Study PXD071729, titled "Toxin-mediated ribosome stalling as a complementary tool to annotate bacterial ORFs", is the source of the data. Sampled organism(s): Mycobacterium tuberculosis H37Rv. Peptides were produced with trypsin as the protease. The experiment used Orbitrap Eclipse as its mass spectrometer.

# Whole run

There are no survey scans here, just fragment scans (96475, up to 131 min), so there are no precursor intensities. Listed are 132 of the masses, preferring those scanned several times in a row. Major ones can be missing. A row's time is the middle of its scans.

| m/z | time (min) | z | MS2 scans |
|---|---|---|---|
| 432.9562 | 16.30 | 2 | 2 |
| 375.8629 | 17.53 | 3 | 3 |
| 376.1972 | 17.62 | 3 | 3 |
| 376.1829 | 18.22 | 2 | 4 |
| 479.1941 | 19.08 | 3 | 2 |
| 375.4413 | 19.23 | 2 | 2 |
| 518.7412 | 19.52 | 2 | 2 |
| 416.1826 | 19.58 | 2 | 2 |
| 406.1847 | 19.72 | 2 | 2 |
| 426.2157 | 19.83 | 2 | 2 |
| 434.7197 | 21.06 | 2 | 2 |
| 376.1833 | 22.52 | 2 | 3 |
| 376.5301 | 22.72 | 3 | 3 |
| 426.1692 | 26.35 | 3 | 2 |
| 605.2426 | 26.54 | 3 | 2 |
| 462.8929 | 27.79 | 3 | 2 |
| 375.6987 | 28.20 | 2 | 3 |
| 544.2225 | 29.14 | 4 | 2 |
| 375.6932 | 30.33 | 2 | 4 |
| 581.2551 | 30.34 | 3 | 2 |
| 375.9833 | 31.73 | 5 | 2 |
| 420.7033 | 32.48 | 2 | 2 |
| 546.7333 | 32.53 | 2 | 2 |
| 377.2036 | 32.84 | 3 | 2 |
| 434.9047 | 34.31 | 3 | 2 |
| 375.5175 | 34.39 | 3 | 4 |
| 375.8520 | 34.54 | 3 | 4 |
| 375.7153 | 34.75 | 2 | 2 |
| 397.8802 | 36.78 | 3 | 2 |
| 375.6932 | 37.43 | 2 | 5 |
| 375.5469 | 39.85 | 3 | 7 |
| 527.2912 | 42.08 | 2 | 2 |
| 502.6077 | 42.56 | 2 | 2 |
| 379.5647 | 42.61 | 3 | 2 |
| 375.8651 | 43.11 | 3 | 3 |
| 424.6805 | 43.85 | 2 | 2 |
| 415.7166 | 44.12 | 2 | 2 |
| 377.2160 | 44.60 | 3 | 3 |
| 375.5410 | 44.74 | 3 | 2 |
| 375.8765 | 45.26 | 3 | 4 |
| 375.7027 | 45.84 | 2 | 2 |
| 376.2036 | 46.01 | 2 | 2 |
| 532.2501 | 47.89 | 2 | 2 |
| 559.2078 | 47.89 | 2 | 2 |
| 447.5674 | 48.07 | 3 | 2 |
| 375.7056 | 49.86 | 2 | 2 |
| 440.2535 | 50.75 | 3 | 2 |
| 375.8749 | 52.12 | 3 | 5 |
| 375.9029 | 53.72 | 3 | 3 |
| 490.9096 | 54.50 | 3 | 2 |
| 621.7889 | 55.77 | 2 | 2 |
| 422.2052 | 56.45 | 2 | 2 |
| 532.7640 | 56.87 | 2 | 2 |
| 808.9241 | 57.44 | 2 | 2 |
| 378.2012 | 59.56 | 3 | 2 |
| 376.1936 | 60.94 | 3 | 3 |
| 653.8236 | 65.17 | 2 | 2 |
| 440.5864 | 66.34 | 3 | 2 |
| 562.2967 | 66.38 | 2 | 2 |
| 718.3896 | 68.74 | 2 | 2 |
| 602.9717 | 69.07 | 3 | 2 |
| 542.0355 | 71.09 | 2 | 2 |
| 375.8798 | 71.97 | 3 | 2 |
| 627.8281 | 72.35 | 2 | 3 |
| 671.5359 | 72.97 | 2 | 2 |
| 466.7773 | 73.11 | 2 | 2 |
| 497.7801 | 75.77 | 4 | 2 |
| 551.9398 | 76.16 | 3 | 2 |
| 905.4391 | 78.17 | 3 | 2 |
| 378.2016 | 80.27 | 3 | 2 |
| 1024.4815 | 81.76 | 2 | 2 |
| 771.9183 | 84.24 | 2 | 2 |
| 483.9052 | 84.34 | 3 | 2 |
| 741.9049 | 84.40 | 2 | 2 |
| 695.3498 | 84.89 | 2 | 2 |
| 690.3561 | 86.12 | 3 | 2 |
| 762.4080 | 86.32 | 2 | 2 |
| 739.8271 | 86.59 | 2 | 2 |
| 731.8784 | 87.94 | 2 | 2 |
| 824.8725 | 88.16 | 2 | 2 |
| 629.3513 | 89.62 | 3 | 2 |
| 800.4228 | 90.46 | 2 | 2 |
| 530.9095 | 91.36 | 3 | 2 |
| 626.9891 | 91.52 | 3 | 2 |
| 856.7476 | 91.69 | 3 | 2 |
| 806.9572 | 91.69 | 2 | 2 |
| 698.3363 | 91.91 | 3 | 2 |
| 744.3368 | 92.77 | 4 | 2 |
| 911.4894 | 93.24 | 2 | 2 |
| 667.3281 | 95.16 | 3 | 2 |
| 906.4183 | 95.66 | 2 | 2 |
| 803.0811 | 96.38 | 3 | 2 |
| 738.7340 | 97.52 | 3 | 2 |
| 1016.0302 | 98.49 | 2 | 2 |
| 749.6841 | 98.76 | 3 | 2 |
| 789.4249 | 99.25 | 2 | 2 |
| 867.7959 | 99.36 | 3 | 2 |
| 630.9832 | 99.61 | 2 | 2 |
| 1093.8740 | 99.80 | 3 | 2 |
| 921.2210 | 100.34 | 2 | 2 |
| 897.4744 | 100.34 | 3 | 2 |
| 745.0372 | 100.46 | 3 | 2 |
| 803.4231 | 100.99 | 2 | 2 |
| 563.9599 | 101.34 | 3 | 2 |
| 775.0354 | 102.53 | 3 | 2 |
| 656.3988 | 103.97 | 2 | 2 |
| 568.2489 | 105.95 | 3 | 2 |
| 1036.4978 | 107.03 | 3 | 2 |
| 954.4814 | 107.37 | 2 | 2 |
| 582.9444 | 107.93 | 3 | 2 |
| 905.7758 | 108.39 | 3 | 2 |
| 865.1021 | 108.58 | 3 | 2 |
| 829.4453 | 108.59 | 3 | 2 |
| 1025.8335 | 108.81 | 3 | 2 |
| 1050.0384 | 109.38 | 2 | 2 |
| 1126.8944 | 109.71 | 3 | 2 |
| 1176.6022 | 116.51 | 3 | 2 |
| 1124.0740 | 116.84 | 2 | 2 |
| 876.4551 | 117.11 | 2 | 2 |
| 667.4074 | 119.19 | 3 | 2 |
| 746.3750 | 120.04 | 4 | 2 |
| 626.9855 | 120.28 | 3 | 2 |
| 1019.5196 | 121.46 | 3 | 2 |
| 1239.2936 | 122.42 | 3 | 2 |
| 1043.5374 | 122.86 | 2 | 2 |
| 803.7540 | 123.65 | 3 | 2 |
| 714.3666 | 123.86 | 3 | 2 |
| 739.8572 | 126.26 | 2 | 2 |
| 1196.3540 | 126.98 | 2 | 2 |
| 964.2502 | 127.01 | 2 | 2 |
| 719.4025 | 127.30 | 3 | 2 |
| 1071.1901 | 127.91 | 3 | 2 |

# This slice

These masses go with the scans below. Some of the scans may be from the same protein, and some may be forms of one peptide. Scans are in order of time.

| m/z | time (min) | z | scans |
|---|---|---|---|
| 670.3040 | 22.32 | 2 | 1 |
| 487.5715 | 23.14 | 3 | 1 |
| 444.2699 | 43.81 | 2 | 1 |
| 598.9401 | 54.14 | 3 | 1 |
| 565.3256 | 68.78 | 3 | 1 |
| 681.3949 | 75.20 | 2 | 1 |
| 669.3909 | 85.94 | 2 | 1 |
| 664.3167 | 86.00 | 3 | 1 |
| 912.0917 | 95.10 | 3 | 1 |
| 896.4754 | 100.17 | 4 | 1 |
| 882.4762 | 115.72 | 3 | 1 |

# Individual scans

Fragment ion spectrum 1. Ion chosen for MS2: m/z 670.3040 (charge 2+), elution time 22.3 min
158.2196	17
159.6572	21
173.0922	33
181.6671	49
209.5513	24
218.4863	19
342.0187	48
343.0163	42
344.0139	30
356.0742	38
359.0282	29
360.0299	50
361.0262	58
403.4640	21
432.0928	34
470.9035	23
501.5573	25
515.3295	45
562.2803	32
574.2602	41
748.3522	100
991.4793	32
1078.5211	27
What each peak is: 515.33 y(5)+
Leading candidate: C(cam)HM(ox)HDAGAIVGR
Probability: 0.40
Protein: Uncharacterized protein (ERS007739_03990, A0A916P985), if the peptide is right

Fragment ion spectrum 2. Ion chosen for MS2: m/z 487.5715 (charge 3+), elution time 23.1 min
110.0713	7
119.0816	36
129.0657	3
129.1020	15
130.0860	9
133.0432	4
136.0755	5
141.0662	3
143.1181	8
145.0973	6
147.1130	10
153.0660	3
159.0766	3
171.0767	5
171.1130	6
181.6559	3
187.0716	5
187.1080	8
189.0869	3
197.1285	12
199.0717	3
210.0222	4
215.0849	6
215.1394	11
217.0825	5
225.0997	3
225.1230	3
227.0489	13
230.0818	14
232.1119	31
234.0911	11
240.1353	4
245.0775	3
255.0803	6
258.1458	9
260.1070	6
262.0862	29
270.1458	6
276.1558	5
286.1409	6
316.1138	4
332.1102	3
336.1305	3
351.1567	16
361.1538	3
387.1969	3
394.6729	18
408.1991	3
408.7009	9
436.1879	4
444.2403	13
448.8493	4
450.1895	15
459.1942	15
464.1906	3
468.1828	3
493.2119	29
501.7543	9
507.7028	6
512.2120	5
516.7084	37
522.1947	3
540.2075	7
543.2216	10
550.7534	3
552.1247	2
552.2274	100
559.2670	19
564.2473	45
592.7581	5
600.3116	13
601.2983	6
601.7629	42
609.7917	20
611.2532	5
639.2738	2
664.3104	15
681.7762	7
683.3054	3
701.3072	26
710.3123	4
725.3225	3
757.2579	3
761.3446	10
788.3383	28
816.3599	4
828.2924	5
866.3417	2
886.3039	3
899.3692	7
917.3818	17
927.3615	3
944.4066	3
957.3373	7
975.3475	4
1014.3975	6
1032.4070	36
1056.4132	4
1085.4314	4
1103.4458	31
What each peak is: 147.11 y(1)+ | 444.24 y(7)++ | 501.75 y(8)++ | 559.27 y(9)++ | 609.79 y(10)++ | 129.10 y(1)-H2O+ | 130.09 y(1)-NH3+ | 258.15 y(2)-NH3+ | 550.75 y(9)-NH3++ | 225.12 b(2)-H2O+ | 215.14 a(2)+
Leading candidate: ELTDDERAQQQK
Probability: 0.90
Protein: NAD(P) transhydrogenase subunit alpha part 1 (pntAa, P96832)
Apparently also in the isolation window: TC(cam)VADESHAGC(cam)EK/3 at m/z 488.54, with 262.09 b(2)+ | 276.16 y(2)+ | 361.15 b(3)+ | 436.19 y(3)+ | 493.21 y(4)+ | 564.25 y(5)+ | 701.31 y(6)+ | 788.34 y(7)+ | 917.38 y(8)+ | 1032.41 y(9)+ | 1103.45 y(10)+

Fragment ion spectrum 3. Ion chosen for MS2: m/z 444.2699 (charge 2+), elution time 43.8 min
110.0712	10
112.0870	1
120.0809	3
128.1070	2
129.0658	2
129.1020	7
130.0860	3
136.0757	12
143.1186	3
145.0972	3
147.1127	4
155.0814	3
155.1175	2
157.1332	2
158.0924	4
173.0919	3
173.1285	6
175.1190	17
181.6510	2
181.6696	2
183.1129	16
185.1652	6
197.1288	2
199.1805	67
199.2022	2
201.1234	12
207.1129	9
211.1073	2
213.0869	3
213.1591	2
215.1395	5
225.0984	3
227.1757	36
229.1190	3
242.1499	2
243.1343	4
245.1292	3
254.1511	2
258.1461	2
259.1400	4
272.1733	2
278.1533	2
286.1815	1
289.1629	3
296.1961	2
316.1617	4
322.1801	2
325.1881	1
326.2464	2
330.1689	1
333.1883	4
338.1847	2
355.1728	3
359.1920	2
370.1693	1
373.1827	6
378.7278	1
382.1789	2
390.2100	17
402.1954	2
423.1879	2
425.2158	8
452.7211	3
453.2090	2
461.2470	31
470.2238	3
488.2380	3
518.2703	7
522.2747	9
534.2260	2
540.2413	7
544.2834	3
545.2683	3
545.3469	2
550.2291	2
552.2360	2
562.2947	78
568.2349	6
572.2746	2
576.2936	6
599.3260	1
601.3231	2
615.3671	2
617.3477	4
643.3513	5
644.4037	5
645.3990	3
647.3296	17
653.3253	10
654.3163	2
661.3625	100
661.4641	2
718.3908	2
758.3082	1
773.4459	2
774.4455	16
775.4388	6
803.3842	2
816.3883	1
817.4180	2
What each peak is: 175.12 y(1)+ | 333.19 y(3)+ | 390.21 y(4)+ | 461.25 y(5)+ | 562.29 y(6)+ | 661.36 y(7)+ | 774.45 y(8)+ | 227.18 b(2)+ | 326.25 b(3)+ | 158.09 y(1)-NH3+ | 259.14 y(2)-NH3+ | 316.16 y(3)-NH3+ | 373.18 y(4)-NH3+ | 544.28 y(6)-H2O+ | 545.27 y(6)-NH3+ | 643.35 y(7)-H2O+ | 322.18 y(7)-H2O++ | 199.18 a(2)+ | 129.07 int(AG) | 145.10 int(TA-CO) | 155.08 int(TA-H2O) | 173.09 int(TA) | 173.13 int(VT-CO) | 183.11 int(VT-H2O) | 185.17 int(LV-CO) | 201.12 int(VT) | 213.16 int(LV) | 112.09 imm R-NH3
Leading candidate: LLVTAGGTR
Probability: 0.99
Protein: Coenzyme A biosynthesis bifunctional protein CoaBC (coaBC, P9WNZ1)
Apparently also in the isolation window: HSIDDPIEM(ox)EK/3 at m/z 443.87, with 147.11 y(1)+ | 225.10 b(2)+ | 338.18 b(3)+ | 423.19 y(3)+ | 453.21 b(4)+ | 552.24 y(4)+ | 568.23 b(5)+

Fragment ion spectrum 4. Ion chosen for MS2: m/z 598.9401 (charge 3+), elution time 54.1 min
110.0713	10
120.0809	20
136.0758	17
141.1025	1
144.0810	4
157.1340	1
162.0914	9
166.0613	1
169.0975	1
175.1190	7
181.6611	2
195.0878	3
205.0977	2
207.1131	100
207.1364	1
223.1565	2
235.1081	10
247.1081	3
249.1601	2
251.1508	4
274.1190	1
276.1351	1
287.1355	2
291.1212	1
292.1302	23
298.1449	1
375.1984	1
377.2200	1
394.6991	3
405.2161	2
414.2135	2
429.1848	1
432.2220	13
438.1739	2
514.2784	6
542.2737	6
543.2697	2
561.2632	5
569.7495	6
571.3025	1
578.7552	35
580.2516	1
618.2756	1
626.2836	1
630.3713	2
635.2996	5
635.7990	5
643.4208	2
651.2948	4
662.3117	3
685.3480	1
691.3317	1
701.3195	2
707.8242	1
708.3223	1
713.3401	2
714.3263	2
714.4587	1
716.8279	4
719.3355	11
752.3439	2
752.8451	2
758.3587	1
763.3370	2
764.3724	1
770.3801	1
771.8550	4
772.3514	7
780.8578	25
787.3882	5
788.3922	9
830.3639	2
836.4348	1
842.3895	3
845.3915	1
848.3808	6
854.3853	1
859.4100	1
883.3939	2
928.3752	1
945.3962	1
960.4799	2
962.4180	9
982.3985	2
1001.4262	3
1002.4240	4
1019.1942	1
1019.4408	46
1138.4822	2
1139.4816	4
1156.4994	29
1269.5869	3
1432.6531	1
What each peak is: 175.12 y(1)+ | 375.20 y(3)+ | 432.22 y(4)+ | 561.26 y(5)+ | 662.31 y(6)+ | 719.34 y(7)+ | 848.38 y(8)+ | 962.42 y(9)+ | 1019.44 y(10)+ | 1156.50 y(11)+ | 578.76 y(11)++ | 1269.59 y(12)+ | 635.30 y(12)++ | 1432.65 y(13)+ | 716.83 y(13)++ | 752.34 y(14)++ | 780.86 y(15)++ | 854.39 y(16)++ | 235.11 b(2)+ | 292.13 b(3)+ | 287.14 y(2)-NH3+ | 414.21 y(4)-H2O+ | 701.32 y(7)-H2O+ | 830.36 y(8)-H2O+ | 945.40 y(9)-NH3+ | 1001.43 y(10)-H2O+ | 1002.42 y(10)-NH3+ | 1138.48 y(11)-H2O+ | 1139.48 y(11)-NH3+ | 569.75 y(11)-H2O++ | 626.28 y(12)-H2O++ | 707.82 y(13)-H2O++ | 708.32 y(13)-NH3++ | 771.86 y(15)-H2O++ | 772.35 y(15)-NH3++ | 845.39 y(16)-H2O++ | 274.12 b(3)-H2O+ | 758.36 b(7)-H2O+ | 207.11 a(2)+ | 195.09 int(HG) | 205.10 int(FG) | 223.16 int(IH-CO) | 251.15 int(IH) | 276.14 int(FGA) | 405.22 int(GAYI) | 438.17 int(HGNE) | 110.07 imm H | 120.08 imm F | 136.08 imm Y | 635.80 y(12)++ isotope | 752.85 y(14)++ isotope
Leading candidate: SFGAYIHGNEGTEGAER
Probability: 0.99
Protein: Flavodoxin (Rv2771c, O33313)

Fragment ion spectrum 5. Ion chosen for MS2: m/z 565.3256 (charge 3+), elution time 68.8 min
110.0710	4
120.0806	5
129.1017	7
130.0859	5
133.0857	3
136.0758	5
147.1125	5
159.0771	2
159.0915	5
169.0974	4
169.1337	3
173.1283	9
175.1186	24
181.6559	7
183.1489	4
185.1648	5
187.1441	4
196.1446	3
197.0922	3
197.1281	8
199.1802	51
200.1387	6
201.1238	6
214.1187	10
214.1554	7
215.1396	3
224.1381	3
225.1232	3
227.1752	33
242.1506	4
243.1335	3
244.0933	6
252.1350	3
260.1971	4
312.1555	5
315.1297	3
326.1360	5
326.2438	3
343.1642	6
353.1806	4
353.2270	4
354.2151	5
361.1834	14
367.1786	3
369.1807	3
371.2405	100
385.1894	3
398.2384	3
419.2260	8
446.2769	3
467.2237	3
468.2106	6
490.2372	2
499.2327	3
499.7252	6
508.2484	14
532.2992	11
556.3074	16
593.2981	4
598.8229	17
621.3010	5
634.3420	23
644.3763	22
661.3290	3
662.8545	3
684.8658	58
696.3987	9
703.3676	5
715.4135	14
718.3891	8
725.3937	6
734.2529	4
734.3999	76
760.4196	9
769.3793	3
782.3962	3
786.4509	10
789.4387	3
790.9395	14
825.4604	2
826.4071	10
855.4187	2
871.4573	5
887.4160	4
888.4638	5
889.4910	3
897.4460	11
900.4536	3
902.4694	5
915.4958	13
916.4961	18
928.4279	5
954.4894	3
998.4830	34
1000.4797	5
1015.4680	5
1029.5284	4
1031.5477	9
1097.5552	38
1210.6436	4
Relative to scan 3, this peptide measures about 806.43 Da heavier. The peaks in common include that scan's b(2)+, b(3)+ and y(1)+.
What each peak is: 175.12 y(1)+ | 371.24 y(3)+ | 696.40 y(6)+ | 598.82 y(11)++ | 634.34 y(12)++ | 684.87 y(13)++ | 734.40 y(14)++ | 790.94 y(15)++ | 227.18 b(2)+ | 326.24 b(3)+ | 353.23 y(3)-H2O+ | 354.22 y(3)-NH3+ | 725.39 y(14)-H2O++ | 199.18 a(2)+ | 159.08 int(GT) | 169.13 int(PV-CO) | 173.13 int(VT-CO) | 197.13 int(PV) | 201.12 int(VT) | 312.16 int(DPV)
Leading candidate: LLVTAGGTREPIDPVR
Probability: 0.99
Protein: Coenzyme A biosynthesis bifunctional protein CoaBC (coaBC, P9WNZ1)

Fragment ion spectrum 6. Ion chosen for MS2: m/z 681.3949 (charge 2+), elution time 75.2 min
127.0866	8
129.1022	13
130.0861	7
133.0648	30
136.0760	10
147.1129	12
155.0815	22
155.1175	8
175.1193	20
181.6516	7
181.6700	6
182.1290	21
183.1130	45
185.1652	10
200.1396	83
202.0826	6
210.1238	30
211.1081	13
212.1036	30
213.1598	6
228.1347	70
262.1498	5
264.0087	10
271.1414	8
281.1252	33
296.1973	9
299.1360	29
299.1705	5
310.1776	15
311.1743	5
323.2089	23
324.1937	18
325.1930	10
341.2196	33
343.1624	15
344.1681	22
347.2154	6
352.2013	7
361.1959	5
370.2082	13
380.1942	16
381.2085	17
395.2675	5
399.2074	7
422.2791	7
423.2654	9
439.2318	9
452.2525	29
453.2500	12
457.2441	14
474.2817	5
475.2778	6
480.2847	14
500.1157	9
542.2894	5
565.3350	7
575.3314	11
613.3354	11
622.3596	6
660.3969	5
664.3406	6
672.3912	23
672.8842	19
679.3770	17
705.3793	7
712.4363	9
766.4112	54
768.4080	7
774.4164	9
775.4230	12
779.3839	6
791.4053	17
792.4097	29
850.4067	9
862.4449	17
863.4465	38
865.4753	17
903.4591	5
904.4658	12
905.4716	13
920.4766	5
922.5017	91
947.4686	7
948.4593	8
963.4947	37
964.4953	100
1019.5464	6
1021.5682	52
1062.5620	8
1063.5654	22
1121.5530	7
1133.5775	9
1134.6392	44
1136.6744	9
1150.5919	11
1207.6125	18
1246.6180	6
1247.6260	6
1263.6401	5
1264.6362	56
What each peak is: 147.11 y(1)+ | 310.18 y(2)+ | 381.21 y(3)+ | 452.25 y(4)+ | 565.34 y(5)+ | 622.36 y(6)+ | 679.38 y(7)+ | 766.41 y(8)+ | 865.48 y(9)+ | 922.50 y(10)+ | 1021.57 y(11)+ | 1134.64 y(12)+ | 228.13 b(2)+ | 341.22 b(3)+ | 129.10 y(1)-H2O+ | 130.09 y(1)-NH3+ | 905.47 y(10)-NH3+ | 210.12 b(2)-H2O+ | 211.11 b(2)-NH3+ | 323.21 b(3)-H2O+ | 324.19 b(3)-NH3+ | 422.28 b(4)-H2O+ | 423.27 b(4)-NH3+ | 480.28 b(5)-NH3+ | 200.14 a(2)+ | 672.39 prec-H2O++ | 672.88 prec-NH3++ | 185.17 int(VI-CO) | 202.08 int(SGG) | 213.16 int(VI) | 299.17 int(GGIA) | 136.08 imm Y
Leading candidate: QVIVGVSGGIAAYK
Probability: 0.99
Protein: Coenzyme A biosynthesis bifunctional protein CoaBC (coaBC, P9WNZ1)

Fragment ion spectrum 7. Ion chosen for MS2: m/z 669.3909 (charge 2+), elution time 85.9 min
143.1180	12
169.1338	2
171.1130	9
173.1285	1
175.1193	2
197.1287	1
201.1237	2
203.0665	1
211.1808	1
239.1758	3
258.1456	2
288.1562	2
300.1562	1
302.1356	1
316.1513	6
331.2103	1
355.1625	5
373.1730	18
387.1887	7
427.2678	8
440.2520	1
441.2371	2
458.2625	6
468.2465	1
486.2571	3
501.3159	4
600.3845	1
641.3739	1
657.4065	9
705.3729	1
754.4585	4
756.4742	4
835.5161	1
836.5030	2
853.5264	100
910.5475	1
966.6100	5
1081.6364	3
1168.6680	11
What each peak is: 175.12 y(1)+ | 501.32 y(4)+ | 600.38 y(5)+ | 171.11 b(2)+ | 143.12 a(2)+
Leading candidate: VAPPTAAEVGRLR selected as M+1
Probability: 0.65
Protein: NAD(P) transhydrogenase subunit alpha part 1 (pntAa, P96832), if the peptide is right

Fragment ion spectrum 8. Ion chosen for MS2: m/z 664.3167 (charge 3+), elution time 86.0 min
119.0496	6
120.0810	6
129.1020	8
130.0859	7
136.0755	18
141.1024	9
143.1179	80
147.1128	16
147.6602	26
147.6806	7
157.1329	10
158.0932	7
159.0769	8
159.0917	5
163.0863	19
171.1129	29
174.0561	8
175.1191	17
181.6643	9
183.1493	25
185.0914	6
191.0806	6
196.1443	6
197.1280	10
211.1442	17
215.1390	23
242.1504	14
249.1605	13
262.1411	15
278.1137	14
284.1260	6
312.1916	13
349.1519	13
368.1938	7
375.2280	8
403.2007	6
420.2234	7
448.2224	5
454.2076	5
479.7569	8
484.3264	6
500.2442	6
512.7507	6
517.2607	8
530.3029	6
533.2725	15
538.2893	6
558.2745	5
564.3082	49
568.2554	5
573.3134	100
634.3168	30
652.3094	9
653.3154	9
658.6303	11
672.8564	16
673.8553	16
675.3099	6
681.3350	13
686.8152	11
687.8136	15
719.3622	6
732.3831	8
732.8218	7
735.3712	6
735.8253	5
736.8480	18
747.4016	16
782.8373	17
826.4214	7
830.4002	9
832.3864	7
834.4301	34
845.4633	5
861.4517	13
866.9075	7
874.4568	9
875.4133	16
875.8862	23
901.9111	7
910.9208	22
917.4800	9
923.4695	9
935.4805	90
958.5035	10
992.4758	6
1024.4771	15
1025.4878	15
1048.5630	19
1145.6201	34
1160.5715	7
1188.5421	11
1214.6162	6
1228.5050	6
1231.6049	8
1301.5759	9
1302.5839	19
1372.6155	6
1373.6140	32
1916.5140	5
What each peak is: 448.22 y(4)+ | 861.45 y(9)+ | 1145.62 y(12)+ | 500.24 b(5)+ | 1302.58 b(12)+ | 159.08 a(2)+ | 658.63 prec-NH3+++ | 159.09 imm W
Leading candidate: ADIEAC(cam)WNLGATVAAQLMG
Probability: 0.55
Protein: Flavodoxin (Rv2771c, O33313), if the peptide is right

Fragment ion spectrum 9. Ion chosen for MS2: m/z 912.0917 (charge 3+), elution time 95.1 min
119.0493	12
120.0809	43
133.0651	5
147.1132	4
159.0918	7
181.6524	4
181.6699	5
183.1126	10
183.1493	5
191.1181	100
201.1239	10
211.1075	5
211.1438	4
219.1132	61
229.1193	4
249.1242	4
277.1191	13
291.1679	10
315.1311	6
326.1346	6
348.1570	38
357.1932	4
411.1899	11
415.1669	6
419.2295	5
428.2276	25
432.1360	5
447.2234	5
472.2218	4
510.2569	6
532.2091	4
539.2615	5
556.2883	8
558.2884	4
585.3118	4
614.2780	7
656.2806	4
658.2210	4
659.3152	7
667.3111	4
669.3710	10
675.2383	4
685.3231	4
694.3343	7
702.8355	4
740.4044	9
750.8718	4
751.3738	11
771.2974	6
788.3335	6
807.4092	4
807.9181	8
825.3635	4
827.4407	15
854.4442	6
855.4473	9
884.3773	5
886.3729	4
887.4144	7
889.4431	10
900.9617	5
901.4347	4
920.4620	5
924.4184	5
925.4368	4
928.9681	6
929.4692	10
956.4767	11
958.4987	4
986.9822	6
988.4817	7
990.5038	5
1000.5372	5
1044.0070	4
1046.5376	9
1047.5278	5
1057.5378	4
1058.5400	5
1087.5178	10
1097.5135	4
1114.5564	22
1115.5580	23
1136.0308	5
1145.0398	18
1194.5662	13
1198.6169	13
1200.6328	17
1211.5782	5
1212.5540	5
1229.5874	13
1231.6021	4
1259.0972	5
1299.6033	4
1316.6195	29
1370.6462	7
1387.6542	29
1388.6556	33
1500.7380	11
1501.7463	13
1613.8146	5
What each peak is: 147.11 y(1)+ | 291.17 y(3)+ | 428.23 y(4)+ | 556.29 y(5)+ | 669.37 y(6)+ | 740.40 y(7)+ | 827.44 y(8)+ | 956.48 y(9)+ | 1057.54 y(10)+ | 1114.56 y(11)+ | 1229.59 y(12)+ | 1316.62 y(13)+ | 1387.65 y(14)+ | 694.33 y(14)++ | 1500.74 y(15)+ | 750.87 y(15)++ | 1613.81 y(16)+ | 807.41 y(16)++ | 928.97 y(18)++ | 219.11 b(2)+ | 348.16 b(3)+ | 447.22 b(4)+ | 539.26 y(5)-NH3+ | 1097.51 y(11)-NH3+ | 1211.58 y(12)-H2O+ | 1212.55 y(12)-NH3+ | 1299.60 y(13)-NH3+ | 1370.65 y(14)-NH3+ | 685.32 y(14)-H2O++ | 920.46 y(18)-NH3++ | 1136.03 y(22)-NH3++ | 191.12 a(2)+ | 419.23 a(4)+ | 201.12 int(EV-CO) | 211.11 int(EV-H2O) | 229.12 int(EV) | 249.12 int(FE-CO) | 277.12 int(FE) | 357.19 int(GWL) | 432.14 int(DSND) | 472.22 int(DGWL) | 120.08 imm F | 159.09 imm W | 807.92 y(16)++ isotope | 929.47 y(18)++ isotope | 1058.54 y(10)+ isotope | 1115.56 y(11)+ isotope | 1388.66 y(14)+ isotope | 1501.75 y(15)+ isotope
Leading candidate: AFEVDSNDGWLLASDGTESALQHGSK
Probability: 0.99
Protein: Coenzyme A biosynthesis bifunctional protein CoaBC (coaBC, P9WNZ1)

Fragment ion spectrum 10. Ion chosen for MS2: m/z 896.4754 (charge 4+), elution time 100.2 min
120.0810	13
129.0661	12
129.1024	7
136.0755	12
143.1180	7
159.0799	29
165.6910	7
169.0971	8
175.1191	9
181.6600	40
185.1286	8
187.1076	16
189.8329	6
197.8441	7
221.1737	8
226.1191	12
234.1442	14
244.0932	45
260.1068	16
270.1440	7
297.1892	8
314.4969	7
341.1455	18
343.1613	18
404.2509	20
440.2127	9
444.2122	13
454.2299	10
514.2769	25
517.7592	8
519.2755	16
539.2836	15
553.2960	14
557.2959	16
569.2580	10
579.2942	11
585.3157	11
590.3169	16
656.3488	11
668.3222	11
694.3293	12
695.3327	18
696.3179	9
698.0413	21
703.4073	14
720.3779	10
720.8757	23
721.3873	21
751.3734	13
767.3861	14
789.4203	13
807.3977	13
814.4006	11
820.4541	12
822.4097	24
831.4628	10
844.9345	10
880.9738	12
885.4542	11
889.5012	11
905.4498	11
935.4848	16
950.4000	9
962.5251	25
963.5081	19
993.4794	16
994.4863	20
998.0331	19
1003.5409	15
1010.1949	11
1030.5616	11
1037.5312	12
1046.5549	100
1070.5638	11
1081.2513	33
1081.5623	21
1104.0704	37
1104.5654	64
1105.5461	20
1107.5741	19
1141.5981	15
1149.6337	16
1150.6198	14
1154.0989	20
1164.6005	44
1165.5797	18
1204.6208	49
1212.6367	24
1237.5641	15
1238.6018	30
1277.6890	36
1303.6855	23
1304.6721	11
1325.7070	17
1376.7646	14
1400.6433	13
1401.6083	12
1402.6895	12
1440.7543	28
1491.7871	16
What each peak is: 234.14 y(2)+ | 404.25 y(4)+ | 519.28 y(5)+ | 590.32 y(6)+ | 703.41 y(7)+ | 831.46 y(8)+ | 1030.56 y(10)+ | 1204.62 y(12)+ | 1303.69 y(13)+ | 1440.75 y(14)+ | 720.88 y(14)++ | 962.53 y(19)++ | 998.03 y(20)++ | 1046.55 y(21)++ | 698.04 y(21)+++ | 1104.07 y(22)++ | 129.07 b(2)+ | 244.09 b(3)+ | 343.16 b(4)+ | 444.21 b(5)+ | 557.30 b(6)+ | 935.48 b(10)+ | 1107.57 b(12)+ | 1164.60 b(13)+ | 1277.69 b(14)+ | 1376.76 b(15)+ | 1491.79 b(16)+ | 129.10 y(1)-H2O+ | 539.28 b(6)-H2O+ | 169.10 int(PA) | 185.13 int(IA) | 187.11 int(VS) | 226.12 int(PAG) | 341.15 int(DPAG) | 454.23 int(PAGVE) | 553.30 int(PAGVEV) | 1104.57 y(22)++ isotope
Leading candidate: GADVTLIAGHTAGLVDPAGVEVVHVSSAQQLADAVSK
Probability: 0.99
Protein: Coenzyme A biosynthesis bifunctional protein CoaBC (coaBC, P9WNZ1)

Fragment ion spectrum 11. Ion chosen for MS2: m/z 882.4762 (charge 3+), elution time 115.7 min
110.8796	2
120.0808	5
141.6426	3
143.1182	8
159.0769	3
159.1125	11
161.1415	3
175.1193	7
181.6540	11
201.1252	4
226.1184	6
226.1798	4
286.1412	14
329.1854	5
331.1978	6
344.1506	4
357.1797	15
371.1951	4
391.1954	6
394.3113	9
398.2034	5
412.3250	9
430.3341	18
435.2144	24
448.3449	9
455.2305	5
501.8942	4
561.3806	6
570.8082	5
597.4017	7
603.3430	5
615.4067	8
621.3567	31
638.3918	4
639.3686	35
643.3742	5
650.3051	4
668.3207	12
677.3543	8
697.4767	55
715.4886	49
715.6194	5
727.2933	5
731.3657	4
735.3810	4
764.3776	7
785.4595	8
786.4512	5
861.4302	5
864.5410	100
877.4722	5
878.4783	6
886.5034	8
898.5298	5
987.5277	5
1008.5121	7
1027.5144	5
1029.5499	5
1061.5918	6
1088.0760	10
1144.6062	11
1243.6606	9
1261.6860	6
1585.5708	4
What each peak is: 331.20 y(3)+ | 1061.59 y(10)+ | 1261.69 y(12)+ | 1088.08 y(21)++ | 1144.61 y(22)++ | 286.14 b(3)+ | 357.18 b(4)+ | 1243.66 y(12)-H2O+ | 143.12 a(2)+
Leading candidate: AVDAITTGLGWVQAAETVVVM(ox)GKPSK selected as M+1
Probability: 0.60
Protein: Flavodoxin (Rv2771c, O33313), if the peptide is right

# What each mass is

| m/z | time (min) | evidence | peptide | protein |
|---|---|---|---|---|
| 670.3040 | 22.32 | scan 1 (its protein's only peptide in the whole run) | C(cam)HM(ox)HDAGAIVGR (only a guess) | Uncharacterized protein (A0A916P985), if the peptide is right (rests on one peptide) |
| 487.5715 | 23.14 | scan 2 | ELTDDERAQQQK | pntAa |
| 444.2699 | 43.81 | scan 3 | LLVTAGGTR | coaBC |
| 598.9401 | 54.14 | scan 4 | SFGAYIHGNEGTEGAER | Flavodoxin (O33313) |
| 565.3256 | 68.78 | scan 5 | LLVTAGGTREPIDPVR | coaBC |
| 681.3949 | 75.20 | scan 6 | QVIVGVSGGIAAYK | coaBC |
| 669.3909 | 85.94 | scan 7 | VAPPTAAEVGRLR selected as M+1 (uncertain) | pntAa, if the peptide is right |
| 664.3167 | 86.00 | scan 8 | ADIEAC(cam)WNLGATVAAQLMG (uncertain) | Flavodoxin (O33313), if the peptide is right |
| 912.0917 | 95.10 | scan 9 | AFEVDSNDGWLLASDGTESALQHGSK | coaBC |
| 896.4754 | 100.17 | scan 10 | GADVTLIAGHTAGLVDPAGVEVVHVSSAQQLADAVSK | coaBC |
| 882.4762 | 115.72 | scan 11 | AVDAITTGLGWVQAAETVVVM(ox)GKPSK selected as M+1 (uncertain) | Flavodoxin (O33313), if the peptide is right |

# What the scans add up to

- Scans 3, 5, 6, 9 and 10: 5 peptides of Coenzyme A biosynthesis bifunctional protein CoaBC (coaBC, P9WNZ1). These scans cover residues 10-23, 196-211, 233-269 and 373-398 of its 418 residues.